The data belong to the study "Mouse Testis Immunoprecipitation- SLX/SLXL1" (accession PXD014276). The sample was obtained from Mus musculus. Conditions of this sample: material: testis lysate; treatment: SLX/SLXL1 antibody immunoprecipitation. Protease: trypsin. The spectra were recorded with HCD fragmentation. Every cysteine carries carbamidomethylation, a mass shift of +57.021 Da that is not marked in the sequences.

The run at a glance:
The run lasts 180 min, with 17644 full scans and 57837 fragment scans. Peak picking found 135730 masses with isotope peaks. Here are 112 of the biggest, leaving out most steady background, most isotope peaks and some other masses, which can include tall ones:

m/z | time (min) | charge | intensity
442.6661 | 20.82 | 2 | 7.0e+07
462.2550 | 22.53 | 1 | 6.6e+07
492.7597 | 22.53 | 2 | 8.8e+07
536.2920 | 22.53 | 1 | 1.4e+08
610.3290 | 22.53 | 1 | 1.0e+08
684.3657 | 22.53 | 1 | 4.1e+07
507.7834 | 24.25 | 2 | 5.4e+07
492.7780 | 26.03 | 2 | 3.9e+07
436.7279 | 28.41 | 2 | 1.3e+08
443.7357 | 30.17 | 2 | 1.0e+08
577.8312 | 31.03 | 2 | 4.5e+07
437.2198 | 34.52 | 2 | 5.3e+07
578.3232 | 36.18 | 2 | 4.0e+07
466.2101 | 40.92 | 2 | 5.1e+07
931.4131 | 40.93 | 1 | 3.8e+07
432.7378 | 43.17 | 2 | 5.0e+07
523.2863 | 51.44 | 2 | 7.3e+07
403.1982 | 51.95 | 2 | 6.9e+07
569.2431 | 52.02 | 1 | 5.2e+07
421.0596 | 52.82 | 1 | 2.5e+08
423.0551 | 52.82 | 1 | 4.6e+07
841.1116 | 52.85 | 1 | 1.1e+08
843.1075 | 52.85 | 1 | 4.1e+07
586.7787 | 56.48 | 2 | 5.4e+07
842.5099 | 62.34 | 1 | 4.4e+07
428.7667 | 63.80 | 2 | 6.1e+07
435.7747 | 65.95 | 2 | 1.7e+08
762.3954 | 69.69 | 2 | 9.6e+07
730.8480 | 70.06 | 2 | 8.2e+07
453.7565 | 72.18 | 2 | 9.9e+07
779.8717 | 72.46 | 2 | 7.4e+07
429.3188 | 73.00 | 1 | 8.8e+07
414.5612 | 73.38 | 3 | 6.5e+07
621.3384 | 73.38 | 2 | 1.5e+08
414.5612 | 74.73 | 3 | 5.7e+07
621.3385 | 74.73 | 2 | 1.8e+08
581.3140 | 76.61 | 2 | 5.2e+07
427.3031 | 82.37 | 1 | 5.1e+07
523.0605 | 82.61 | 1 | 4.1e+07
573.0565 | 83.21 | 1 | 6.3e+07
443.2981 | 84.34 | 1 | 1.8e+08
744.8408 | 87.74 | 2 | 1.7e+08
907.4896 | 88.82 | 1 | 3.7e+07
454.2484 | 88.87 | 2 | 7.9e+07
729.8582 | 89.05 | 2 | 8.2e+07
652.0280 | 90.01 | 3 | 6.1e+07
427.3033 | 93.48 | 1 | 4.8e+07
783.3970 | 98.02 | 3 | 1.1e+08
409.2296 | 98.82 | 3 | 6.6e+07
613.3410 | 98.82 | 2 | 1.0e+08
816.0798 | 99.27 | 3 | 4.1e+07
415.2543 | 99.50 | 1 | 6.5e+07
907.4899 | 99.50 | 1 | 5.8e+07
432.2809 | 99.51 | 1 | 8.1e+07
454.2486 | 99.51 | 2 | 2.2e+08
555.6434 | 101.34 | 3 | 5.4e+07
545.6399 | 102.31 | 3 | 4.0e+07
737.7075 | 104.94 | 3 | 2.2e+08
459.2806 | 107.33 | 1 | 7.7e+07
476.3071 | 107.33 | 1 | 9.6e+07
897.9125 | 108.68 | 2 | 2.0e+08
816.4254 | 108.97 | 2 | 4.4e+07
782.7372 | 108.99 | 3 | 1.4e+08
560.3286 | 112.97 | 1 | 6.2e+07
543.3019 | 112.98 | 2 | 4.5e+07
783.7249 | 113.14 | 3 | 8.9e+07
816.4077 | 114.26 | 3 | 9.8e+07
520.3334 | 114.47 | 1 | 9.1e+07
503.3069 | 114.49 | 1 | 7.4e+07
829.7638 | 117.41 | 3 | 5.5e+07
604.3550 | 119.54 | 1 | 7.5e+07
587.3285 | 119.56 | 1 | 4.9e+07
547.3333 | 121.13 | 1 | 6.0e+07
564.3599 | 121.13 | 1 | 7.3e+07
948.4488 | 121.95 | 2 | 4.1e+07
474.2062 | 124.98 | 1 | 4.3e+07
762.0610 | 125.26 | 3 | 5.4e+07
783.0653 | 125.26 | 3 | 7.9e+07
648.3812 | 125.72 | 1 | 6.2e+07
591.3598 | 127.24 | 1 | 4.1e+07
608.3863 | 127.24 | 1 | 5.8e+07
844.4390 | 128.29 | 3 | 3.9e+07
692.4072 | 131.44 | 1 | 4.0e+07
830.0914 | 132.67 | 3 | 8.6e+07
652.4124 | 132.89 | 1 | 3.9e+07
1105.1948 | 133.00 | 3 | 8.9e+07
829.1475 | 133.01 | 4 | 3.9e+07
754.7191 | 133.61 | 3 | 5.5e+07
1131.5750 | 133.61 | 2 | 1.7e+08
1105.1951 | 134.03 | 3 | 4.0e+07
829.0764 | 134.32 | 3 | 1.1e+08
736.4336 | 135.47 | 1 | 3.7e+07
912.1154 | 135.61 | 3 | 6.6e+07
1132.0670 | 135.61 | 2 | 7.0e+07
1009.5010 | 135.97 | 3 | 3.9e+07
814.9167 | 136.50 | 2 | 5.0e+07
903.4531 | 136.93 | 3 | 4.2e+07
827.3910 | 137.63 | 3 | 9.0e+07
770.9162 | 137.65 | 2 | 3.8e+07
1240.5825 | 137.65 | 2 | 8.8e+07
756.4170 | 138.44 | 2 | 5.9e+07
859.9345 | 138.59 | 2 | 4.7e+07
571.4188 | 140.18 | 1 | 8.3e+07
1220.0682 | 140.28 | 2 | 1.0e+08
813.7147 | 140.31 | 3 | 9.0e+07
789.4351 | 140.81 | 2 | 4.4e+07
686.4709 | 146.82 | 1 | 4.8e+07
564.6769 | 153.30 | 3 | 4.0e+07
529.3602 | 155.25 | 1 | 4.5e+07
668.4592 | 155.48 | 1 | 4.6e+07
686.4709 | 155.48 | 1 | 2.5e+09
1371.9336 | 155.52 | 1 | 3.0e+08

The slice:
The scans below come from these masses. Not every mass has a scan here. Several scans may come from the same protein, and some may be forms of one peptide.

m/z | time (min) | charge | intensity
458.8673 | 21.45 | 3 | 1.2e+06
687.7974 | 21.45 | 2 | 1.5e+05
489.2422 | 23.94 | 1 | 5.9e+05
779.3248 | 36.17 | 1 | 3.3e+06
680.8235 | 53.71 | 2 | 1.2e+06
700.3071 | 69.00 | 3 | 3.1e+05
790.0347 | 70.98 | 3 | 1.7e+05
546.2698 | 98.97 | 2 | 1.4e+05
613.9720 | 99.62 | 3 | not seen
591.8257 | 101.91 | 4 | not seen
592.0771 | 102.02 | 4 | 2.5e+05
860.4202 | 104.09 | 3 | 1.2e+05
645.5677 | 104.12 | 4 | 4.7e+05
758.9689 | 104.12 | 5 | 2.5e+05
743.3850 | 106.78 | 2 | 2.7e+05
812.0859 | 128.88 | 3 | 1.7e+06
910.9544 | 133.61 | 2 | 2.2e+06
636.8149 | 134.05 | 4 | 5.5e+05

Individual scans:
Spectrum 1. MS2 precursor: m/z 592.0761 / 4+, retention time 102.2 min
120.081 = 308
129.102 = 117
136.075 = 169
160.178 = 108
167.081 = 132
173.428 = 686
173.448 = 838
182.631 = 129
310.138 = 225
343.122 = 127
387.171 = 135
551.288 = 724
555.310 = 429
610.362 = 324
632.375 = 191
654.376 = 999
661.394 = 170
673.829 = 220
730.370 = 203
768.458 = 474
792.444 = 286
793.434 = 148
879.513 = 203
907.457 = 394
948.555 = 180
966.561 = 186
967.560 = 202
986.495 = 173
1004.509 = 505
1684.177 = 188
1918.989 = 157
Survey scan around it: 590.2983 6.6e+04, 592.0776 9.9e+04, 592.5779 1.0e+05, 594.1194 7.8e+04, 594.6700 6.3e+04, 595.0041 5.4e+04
Annotation: 661.394 y_6; 792.444 y_7; 907.457 y_8; 1004.509 y_9; 551.288 y_10(2+); 555.310 b_5; 654.376 b_6; 879.513 b_8; 632.375 b_12(2+); 129.102 y_1-18; 986.495 y_9-18; 610.362 int PKPSIS
Peptide call: RPGMLVPKPSISPPDMSNLSIK isolated at M+1
Conf.: very likely
Could also be: n/a
Source protein: Protein maelstrom homolog (Mael, Q8BVN9)

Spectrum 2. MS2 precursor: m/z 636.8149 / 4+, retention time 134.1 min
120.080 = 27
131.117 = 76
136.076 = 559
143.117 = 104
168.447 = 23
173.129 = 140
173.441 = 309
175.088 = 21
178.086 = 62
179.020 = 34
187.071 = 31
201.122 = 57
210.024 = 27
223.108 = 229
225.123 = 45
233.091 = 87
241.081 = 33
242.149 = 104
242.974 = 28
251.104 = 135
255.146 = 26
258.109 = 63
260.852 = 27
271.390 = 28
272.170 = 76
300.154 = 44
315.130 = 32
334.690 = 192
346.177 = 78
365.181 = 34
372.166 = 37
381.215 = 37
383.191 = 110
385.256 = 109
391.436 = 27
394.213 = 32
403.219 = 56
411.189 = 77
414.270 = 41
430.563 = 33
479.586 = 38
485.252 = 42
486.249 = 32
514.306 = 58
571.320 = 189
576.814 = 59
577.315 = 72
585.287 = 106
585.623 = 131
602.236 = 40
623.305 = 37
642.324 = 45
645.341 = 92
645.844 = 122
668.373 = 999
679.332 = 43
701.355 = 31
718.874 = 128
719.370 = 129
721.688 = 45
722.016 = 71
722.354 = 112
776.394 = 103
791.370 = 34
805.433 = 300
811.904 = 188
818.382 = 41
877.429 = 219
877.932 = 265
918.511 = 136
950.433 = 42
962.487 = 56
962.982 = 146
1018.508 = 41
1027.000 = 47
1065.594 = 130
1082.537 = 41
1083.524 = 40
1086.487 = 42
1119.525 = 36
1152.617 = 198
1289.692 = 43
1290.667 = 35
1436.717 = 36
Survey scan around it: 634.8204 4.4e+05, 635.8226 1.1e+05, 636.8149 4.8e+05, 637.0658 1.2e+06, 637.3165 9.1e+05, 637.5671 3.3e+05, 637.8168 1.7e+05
Annotation: 272.170 y_2; 385.256 y_3; 514.306 y_4; 571.320 y_5; 668.373 y_6; 334.690 y_6(2+); 805.433 y_7; 403.219 y_7(2+); 918.511 y_8; 1065.594 y_9; 1152.617 y_10; 576.814 y_10(2+); 645.341 y_11(2+); 430.563 y_11(3+); 718.874 y_12(2+); 479.586 y_12(3+); 776.394 y_13(2+); 811.904 y_14(2+); 877.429 y_15(2+); 585.287 y_15(3+); 962.487 y_17(2+); 1027.000 y_18(2+); 251.104 b_2; 255.146 y_2-17; 394.213 y_7-18(2+); 233.091 b_2-18; 346.177 b_3-18; 223.108 a_2; 173.129 int SL-28; 187.071 int EG; 201.122 int SL; 242.149 int LQ; 258.109 int QE; 300.154 int EGI; 315.130 int QEG; 372.166 int FHS; 485.252 int HSFI; 120.080 imm(F); 136.076 imm(Y); 577.315 y_10(2+) isotope; 585.623 y_15(3+) isotope; 645.844 y_11(2+) isotope; 719.370 y_12(2+) isotope; 877.932 y_15(2+) isotope
Peptide call: YSLQEGIMADFHSFIHPGEIPR
Conf.: near certain
Could also be: n/a
Source protein: Protein maelstrom homolog (Mael, Q8BVN9)

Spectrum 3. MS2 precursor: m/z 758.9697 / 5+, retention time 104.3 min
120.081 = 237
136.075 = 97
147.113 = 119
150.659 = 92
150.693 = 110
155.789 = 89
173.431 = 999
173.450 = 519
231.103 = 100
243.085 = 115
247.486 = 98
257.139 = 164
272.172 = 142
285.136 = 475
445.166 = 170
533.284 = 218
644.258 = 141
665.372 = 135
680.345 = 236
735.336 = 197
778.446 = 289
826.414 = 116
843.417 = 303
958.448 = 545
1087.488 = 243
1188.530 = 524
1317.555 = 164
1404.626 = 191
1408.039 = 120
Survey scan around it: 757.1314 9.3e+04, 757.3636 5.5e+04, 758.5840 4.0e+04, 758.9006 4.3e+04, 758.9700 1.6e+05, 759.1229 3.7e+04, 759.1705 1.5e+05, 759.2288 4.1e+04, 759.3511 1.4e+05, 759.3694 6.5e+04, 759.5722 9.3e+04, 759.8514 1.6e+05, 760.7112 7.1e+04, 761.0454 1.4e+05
Annotation: 147.113 y_1; 665.372 y_5; 778.446 y_6; 285.136 b_2; 445.166 b_3; 644.258 b_5; 735.336 b_13(2+); 257.139 a_2; 120.081 imm(F); 136.075 imm(Y)
Peptide call: FHCQAASDSSHKIPISNFEFGHDQATVLQNLYK isolated at M+1
Conf.: toss-up
Could also be: n/a
Source protein: Protein maelstrom homolog (Mael, Q8BVN9), if the peptide is right

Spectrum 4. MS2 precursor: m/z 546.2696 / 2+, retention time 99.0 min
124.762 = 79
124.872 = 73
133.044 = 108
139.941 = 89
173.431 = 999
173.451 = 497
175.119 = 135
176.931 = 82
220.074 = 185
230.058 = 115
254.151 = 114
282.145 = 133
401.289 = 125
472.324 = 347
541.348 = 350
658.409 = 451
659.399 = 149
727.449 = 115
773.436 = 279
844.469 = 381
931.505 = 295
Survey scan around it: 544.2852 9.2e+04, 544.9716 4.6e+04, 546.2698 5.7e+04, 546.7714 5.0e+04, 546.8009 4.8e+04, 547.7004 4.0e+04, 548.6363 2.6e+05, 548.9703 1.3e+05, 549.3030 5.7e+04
Annotation: 175.119 y_1; 401.289 y_3; 472.324 y_4; 658.409 y_5; 773.436 y_6; 844.469 y_7; 931.505 y_8; 230.058 b_2-18; 133.044 a_1; 220.074 a_2
Peptide call: CSADWALLR
Conf.: near certain
Could also be: n/a
Source protein: Protein maelstrom homolog (Mael, Q8BVN9)

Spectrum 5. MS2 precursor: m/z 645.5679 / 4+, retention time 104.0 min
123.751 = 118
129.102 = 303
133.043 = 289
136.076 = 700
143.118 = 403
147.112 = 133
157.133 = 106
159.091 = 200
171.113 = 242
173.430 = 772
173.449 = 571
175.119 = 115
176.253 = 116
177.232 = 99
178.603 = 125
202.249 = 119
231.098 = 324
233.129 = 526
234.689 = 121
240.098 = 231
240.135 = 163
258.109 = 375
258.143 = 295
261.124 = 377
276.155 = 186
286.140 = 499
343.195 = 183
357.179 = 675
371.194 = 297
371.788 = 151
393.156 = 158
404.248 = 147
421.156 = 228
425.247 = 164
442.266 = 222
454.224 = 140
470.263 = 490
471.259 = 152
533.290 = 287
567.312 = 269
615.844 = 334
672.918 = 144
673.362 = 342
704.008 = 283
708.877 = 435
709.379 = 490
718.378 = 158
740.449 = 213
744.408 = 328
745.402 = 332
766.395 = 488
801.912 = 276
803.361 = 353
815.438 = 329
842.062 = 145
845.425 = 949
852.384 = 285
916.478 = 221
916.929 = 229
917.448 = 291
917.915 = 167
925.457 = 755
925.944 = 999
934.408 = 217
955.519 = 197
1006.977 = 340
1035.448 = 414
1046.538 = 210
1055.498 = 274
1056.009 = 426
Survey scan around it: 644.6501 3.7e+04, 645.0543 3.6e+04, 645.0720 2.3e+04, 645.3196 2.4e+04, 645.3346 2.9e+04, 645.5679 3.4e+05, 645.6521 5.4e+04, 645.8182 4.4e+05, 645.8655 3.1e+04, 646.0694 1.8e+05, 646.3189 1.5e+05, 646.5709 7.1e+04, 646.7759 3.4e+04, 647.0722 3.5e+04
Annotation: 147.112 y_1; 276.155 y_2; 404.248 y_3; 533.290 y_4; 1046.538 y_8; 615.844 y_10(2+); 708.877 y_11(2+); 766.395 y_12(2+); 801.912 y_13(2+); 845.425 y_14(2+); 925.457 y_15(2+); 1006.977 y_16(2+); 1055.498 y_17(2+); 704.008 y_17(3+); 171.113 b_2; 286.140 b_3; 357.179 b_4; 470.263 b_5; 567.312 b_6; 129.102 y_1-18; 916.929 y_15-17(2+); 143.118 a_2; 258.143 a_3; 442.266 a_5; 233.129 int PY-28; 258.109 int ADA; 261.124 int PY; 371.194 int ADAI; 421.156 int PYC; 133.043 imm(C(cam)); 136.076 imm(Y); 159.091 imm(W); 709.379 y_11(2+) isotope
Peptide call: VADAIPYCSADWALLREDEKEK
Conf.: near certain
Could also be: n/a
Source protein: Protein maelstrom homolog (Mael, Q8BVN9)

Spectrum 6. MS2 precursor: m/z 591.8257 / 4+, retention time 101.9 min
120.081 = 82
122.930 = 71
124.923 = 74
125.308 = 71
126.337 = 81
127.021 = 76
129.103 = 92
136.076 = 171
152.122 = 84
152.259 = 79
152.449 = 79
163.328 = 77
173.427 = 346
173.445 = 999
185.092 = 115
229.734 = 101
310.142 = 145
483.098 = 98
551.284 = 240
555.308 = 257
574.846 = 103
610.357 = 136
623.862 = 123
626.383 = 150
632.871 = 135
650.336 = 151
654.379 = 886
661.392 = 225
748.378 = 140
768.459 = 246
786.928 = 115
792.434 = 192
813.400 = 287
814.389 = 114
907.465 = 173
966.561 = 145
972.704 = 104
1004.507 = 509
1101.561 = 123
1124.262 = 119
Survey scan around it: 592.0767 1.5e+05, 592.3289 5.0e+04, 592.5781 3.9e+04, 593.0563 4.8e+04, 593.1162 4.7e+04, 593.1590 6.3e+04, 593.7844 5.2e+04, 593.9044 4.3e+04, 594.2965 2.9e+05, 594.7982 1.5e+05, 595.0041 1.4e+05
Annotation: 661.392 y_6; 792.434 y_7; 907.465 y_8; 1004.507 y_9; 1101.561 y_10; 551.284 y_10(2+); 555.308 b_5; 654.379 b_6; 786.928 b_15(2+); 129.103 y_1-18; 623.862 b_12-17(2+); 626.383 a_6; 310.142 int PPD; 610.357 int PKPSIS
Peptide call: RPGMLVPKPSISPPDMSNLSIK
Conf.: very likely
Could also be: n/a
Source protein: Protein maelstrom homolog (Mael, Q8BVN9)

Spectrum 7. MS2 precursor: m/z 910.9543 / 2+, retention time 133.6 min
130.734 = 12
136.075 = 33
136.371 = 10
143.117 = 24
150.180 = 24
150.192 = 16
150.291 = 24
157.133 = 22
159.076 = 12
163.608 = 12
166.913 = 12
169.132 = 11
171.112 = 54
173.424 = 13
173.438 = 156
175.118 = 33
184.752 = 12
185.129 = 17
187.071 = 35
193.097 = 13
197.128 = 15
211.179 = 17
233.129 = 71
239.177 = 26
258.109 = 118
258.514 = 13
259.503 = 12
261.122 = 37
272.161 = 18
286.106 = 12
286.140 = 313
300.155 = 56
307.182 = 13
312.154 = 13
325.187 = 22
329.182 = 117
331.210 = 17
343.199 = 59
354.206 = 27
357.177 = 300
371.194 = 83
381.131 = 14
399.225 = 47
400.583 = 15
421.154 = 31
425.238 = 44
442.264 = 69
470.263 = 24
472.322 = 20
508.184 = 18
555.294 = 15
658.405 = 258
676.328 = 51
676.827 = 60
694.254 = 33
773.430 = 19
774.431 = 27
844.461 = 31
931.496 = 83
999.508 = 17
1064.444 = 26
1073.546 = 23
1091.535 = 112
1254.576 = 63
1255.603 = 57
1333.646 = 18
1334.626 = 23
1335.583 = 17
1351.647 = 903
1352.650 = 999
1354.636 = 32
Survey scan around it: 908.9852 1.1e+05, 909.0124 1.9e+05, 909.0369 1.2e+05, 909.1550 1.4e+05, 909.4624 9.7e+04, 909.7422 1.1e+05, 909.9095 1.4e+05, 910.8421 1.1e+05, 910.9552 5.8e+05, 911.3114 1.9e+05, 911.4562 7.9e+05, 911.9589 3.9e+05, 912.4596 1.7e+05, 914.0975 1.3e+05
Relative to scan 4, this peptide measures about 729.37 Da heavier. Shared peaks include scan 4's y_1, y_4, y_5, y_6, y_7 and y_8.
Annotation: 175.118 y_1; 472.322 y_4; 658.405 y_5; 773.430 y_6; 844.461 y_7; 931.496 y_8; 1091.535 y_9; 1254.576 y_10; 1351.647 y_11; 676.328 y_11(2+); 171.112 b_2; 286.140 b_3; 357.177 b_4; 470.263 b_5; 1333.646 y_11-18; 1334.626 y_11-17; 143.117 a_2; 329.182 a_4; 442.264 a_5; 157.133 int AI-28; 159.076 int SA; 185.129 int AI; 187.071 int AD; 233.129 int PY-28; 258.109 int ADA; 261.122 int PY; 300.155 int DAI; 371.194 int ADAI; 421.154 int PYC; 508.184 int PYCS; 694.254 int PYCSAD; 136.075 imm(Y); 676.827 y_11(2+) isotope; 1352.650 y_11 isotope
Peptide call: VADAIPYCSADWALLR
Conf.: near certain
Could also be: n/a
Source protein: Protein maelstrom homolog (Mael, Q8BVN9)

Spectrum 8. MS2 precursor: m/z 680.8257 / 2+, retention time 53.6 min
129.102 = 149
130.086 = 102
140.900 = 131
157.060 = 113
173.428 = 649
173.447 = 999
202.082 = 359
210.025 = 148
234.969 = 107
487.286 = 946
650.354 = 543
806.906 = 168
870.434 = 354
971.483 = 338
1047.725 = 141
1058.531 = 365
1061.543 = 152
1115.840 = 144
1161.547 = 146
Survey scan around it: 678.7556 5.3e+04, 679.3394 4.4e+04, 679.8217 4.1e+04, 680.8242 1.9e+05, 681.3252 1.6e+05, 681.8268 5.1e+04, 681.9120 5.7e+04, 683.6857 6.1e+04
Annotation: 487.286 y_5; 650.354 y_6; 870.434 y_8; 971.483 y_9; 202.082 b_2; 129.102 y_1-18; 130.086 y_1-17
Peptide call: SNTSTGYYPSGVK
Conf.: near certain
Could also be: n/a
Source protein: Protein maelstrom homolog (Mael, Q8BVN9)

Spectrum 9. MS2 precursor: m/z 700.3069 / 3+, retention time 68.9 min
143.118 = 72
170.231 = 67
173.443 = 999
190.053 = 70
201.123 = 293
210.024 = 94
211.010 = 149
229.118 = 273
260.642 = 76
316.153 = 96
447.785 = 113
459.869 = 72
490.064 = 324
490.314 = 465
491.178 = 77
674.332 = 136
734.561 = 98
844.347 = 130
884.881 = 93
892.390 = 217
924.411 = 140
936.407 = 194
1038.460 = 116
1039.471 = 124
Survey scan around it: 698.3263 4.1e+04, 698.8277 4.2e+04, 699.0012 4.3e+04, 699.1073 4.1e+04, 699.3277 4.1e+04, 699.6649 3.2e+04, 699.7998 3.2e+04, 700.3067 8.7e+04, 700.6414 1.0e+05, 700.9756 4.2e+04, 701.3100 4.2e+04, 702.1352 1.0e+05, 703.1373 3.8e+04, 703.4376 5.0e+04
Annotation: 674.332 y_5; 924.411 y_7; 1038.460 y_8; 892.390 y_14(2+); 229.118 b_2; 316.153 b_3; 201.123 a_2; 1039.471 y_8 isotope
Peptide call: VESPGFCHFNSYNQEQR
Conf.: very likely
Could also be: n/a
Source protein: Protein maelstrom homolog (Mael, Q8BVN9)

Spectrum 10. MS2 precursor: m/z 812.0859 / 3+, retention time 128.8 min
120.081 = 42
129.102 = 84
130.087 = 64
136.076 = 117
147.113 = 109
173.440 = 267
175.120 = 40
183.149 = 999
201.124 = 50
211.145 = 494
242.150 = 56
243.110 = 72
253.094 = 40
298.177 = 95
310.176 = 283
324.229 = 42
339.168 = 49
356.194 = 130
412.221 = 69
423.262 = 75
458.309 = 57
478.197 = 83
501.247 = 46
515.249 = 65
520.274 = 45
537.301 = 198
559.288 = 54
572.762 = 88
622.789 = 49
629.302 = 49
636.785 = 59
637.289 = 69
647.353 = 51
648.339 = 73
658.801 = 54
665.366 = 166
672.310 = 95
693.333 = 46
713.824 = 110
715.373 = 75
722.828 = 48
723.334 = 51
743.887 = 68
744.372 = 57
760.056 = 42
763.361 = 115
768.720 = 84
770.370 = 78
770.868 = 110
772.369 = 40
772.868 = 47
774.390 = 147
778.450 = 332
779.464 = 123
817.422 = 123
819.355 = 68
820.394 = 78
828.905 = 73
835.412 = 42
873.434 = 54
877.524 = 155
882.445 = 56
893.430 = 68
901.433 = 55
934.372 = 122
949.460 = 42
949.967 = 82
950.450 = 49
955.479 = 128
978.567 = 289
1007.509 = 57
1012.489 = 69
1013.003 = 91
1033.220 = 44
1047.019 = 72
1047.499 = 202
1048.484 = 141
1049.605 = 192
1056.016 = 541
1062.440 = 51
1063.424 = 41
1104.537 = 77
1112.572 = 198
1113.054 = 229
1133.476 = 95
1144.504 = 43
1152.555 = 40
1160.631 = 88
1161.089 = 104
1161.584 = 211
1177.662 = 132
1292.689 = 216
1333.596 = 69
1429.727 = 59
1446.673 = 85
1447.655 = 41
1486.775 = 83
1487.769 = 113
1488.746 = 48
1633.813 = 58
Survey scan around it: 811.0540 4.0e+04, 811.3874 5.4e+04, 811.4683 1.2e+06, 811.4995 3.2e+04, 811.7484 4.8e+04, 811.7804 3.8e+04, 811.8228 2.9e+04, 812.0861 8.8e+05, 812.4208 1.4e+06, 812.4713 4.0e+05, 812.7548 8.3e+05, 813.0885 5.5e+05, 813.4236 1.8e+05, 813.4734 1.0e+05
Annotation: 147.113 y_1; 310.176 y_2; 423.262 y_3; 537.301 y_4; 665.366 y_5; 778.450 y_6; 877.524 y_7; 978.567 y_8; 1049.605 y_9; 1177.662 y_10; 1292.689 y_11; 1429.727 y_12; 715.373 y_12(2+); 1486.775 y_13; 743.887 y_13(2+); 1633.813 y_14; 817.422 y_14(2+); 955.479 y_16(2+); 1012.489 y_17(2+); 1056.016 y_18(2+); 1112.572 y_19(2+); 1161.089 y_20(2+); 774.390 y_20(3+); 211.145 b_2; 324.229 b_3; 629.302 b_11(2+); 693.333 b_12(2+); 828.905 b_15(2+); 129.102 y_1-18; 130.087 y_1-17; 520.274 y_4-17; 648.339 y_5-17; 1160.631 y_10-17; 873.434 y_15-17(2+); 1047.019 y_18-18(2+); 1047.499 y_18-17(2+); 1152.555 y_20-17(2+); 770.370 b_14-18(2+); 770.868 b_14-17(2+); 820.394 b_15-17(2+); 183.149 a_2; 201.124 int IS; 242.150 int LQ; 243.110 int QN; 253.094 int HD; 298.177 int PIS; 356.194 int LQN; 412.221 int PISN; 478.197 int SNFE; 559.288 int PISNF; 120.081 imm(F); 136.076 imm(Y); 1161.584 y_20(2+) isotope; 1487.769 y_13 isotope
Peptide call: IPISNFEFGHDQATVLQNLYK
Conf.: near certain
Could also be: n/a
Source protein: Protein maelstrom homolog (Mael, Q8BVN9)

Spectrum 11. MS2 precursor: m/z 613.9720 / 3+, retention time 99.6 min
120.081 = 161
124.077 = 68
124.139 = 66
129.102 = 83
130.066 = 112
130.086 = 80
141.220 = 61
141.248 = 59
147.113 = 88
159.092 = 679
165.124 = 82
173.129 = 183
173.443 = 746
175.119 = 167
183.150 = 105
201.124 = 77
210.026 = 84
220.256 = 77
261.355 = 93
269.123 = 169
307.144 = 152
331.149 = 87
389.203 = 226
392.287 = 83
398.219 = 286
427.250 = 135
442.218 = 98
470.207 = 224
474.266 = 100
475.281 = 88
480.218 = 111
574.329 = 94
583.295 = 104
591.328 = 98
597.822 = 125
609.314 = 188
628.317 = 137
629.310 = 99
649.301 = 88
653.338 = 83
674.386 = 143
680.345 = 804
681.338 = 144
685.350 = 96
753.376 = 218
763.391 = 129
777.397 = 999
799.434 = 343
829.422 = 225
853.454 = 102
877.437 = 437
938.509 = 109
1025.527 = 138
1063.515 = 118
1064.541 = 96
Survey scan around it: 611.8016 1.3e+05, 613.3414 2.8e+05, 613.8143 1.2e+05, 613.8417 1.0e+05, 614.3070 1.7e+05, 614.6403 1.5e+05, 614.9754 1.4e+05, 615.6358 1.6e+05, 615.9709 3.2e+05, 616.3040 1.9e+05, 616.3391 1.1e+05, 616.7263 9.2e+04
Annotation: 147.113 y_1; 307.144 y_2; 470.207 y_3; 583.295 y_4; 680.345 y_5; 777.397 y_6; 389.203 y_6(2+); 398.219 b_3; 609.314 b_5; 763.391 b_7; 877.437 b_8; 1063.515 b_9; 629.310 b_11(2+); 129.102 y_1-18; 130.086 y_1-17; 269.123 int NPG; 480.218 int PNPGN; 120.081 imm(F); 159.092 imm(W)
Peptide call: FIHPNPGNWPPIYCK
Conf.: near certain
Could also be: n/a
Source protein: Protein maelstrom homolog (Mael, Q8BVN9)

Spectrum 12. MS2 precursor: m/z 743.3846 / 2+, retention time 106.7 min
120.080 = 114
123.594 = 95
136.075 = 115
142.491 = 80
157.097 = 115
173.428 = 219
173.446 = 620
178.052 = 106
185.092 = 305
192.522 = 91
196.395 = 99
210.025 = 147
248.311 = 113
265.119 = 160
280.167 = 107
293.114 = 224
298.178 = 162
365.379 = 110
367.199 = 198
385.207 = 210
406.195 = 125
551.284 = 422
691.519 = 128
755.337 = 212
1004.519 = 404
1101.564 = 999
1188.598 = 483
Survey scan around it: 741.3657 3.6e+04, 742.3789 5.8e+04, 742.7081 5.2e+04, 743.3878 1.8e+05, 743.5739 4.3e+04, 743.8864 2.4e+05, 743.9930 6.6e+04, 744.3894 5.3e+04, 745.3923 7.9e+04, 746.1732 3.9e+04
Against scan 6, this peptide measures about 878.52 Da lighter. The peaks in common include scan 6's y_9, y_10 and y_10(2+).
Annotation: 1004.519 y_9; 1101.564 y_10; 551.284 y_10(2+); 1188.598 y_11; 185.092 b_2; 298.178 b_3; 385.207 b_4; 280.167 b_3-18; 367.199 b_4-18; 157.097 a_2
Peptide call: PSISPPDMSNLSIK
Conf.: very likely
Could also be: n/a
Source protein: Protein maelstrom homolog (Mael, Q8BVN9)

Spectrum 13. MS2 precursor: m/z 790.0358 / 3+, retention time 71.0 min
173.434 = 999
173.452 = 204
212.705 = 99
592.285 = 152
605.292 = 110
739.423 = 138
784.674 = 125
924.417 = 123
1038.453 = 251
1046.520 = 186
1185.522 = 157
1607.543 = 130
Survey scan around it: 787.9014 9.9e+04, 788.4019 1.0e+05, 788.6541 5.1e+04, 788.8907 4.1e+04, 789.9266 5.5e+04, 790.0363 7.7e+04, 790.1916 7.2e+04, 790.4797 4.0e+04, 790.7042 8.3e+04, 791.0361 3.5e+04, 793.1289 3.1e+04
Annotation: 924.417 y_7; 1038.453 y_8; 1185.522 y_9; 739.423 b_7; 1046.520 b_9; 592.285 b_10(2+)
Peptide call: LRVESPGFCHFNSYNQEQR
Conf.: very likely
Could also be: n/a
Source protein: Protein maelstrom homolog (Mael, Q8BVN9)

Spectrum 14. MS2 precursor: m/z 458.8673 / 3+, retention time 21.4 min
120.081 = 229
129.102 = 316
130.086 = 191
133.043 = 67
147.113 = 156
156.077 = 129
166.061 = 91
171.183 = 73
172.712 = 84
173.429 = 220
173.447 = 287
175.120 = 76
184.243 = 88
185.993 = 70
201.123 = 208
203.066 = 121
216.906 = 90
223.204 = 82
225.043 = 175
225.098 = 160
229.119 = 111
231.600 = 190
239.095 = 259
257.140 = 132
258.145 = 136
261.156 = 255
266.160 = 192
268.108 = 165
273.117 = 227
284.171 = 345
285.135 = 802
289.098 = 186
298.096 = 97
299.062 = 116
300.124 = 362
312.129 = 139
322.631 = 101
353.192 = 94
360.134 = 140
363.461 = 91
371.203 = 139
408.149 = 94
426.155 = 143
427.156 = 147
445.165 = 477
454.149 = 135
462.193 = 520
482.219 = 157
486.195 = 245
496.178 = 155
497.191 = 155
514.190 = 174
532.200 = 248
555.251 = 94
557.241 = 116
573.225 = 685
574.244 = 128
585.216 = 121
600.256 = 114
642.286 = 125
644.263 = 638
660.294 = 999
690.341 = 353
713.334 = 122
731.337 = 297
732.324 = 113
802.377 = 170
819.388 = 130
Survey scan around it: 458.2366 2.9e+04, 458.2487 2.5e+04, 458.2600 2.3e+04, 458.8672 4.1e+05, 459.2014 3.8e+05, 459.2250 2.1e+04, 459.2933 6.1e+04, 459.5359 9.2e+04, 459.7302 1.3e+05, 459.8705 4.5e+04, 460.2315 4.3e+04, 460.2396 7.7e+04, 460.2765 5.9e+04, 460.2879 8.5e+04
Annotation: 147.113 y_1; 284.171 y_2; 371.203 y_3; 660.294 y_6; 731.337 y_7; 802.377 y_8; 285.135 b_2; 445.165 b_3; 573.225 b_4; 644.263 b_5; 322.631 b_5(2+); 129.102 y_1-18; 130.086 y_1-17; 266.160 y_2-18; 353.192 y_3-18; 555.251 y_5-18; 642.286 y_6-18; 427.156 b_3-18; 257.140 a_2; 203.066 int SD; 225.098 int SH; 289.098 int CQ; 298.096 int HC; 312.129 int SSH; 360.134 int CQA; 426.155 int HCQ; 497.191 int HCQA; 120.081 imm(F); 133.043 imm(C(cam))
Peptide call: FHCQAASDSSHK
Conf.: near certain
Could also be: n/a
Source protein: Protein maelstrom homolog (Mael, Q8BVN9)

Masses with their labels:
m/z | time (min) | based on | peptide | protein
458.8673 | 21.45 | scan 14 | FHCQAASDSSHK | Mael
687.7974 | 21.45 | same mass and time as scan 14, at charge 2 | FHCQAASDSSHK | Mael
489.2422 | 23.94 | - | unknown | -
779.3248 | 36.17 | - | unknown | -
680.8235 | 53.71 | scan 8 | SNTSTGYYPSGVK | Mael
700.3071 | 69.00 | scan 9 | VESPGFCHFNSYNQEQR | Mael
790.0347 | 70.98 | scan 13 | LRVESPGFCHFNSYNQEQR | Mael
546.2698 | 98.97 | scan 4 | CSADWALLR | Mael
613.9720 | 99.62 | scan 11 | FIHPNPGNWPPIYCK | Mael
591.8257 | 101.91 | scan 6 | RPGMLVPKPSISPPDMSNLSIK | Mael
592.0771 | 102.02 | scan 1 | RPGMLVPKPSISPPDMSNLSIK isolated at M+1 | Mael
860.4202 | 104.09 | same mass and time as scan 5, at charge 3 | VADAIPYCSADWALLREDEKEK | Mael
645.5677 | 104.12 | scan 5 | VADAIPYCSADWALLREDEKEK | Mael
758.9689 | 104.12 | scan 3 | FHCQAASDSSHKIPISNFEFGHDQATVLQNLYK isolated at M+1 (uncertain) | Mael, if the peptide is right
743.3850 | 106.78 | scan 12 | PSISPPDMSNLSIK | Mael
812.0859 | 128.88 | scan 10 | IPISNFEFGHDQATVLQNLYK | Mael
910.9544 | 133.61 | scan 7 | VADAIPYCSADWALLR | Mael
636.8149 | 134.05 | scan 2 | YSLQEGIMADFHSFIHPGEIPR | Mael

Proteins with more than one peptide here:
- Scans 1, 2, 4, 5, 6, 7, 8, 9, 10, 11, 12, 13 and 14: 12 peptides of Protein maelstrom homolog (Mael, Q8BVN9). These scans cover residues 32-53, 84-105, 144-165, 169-216 and 349-380 of its 434 residues. Scan 3 may belong here too.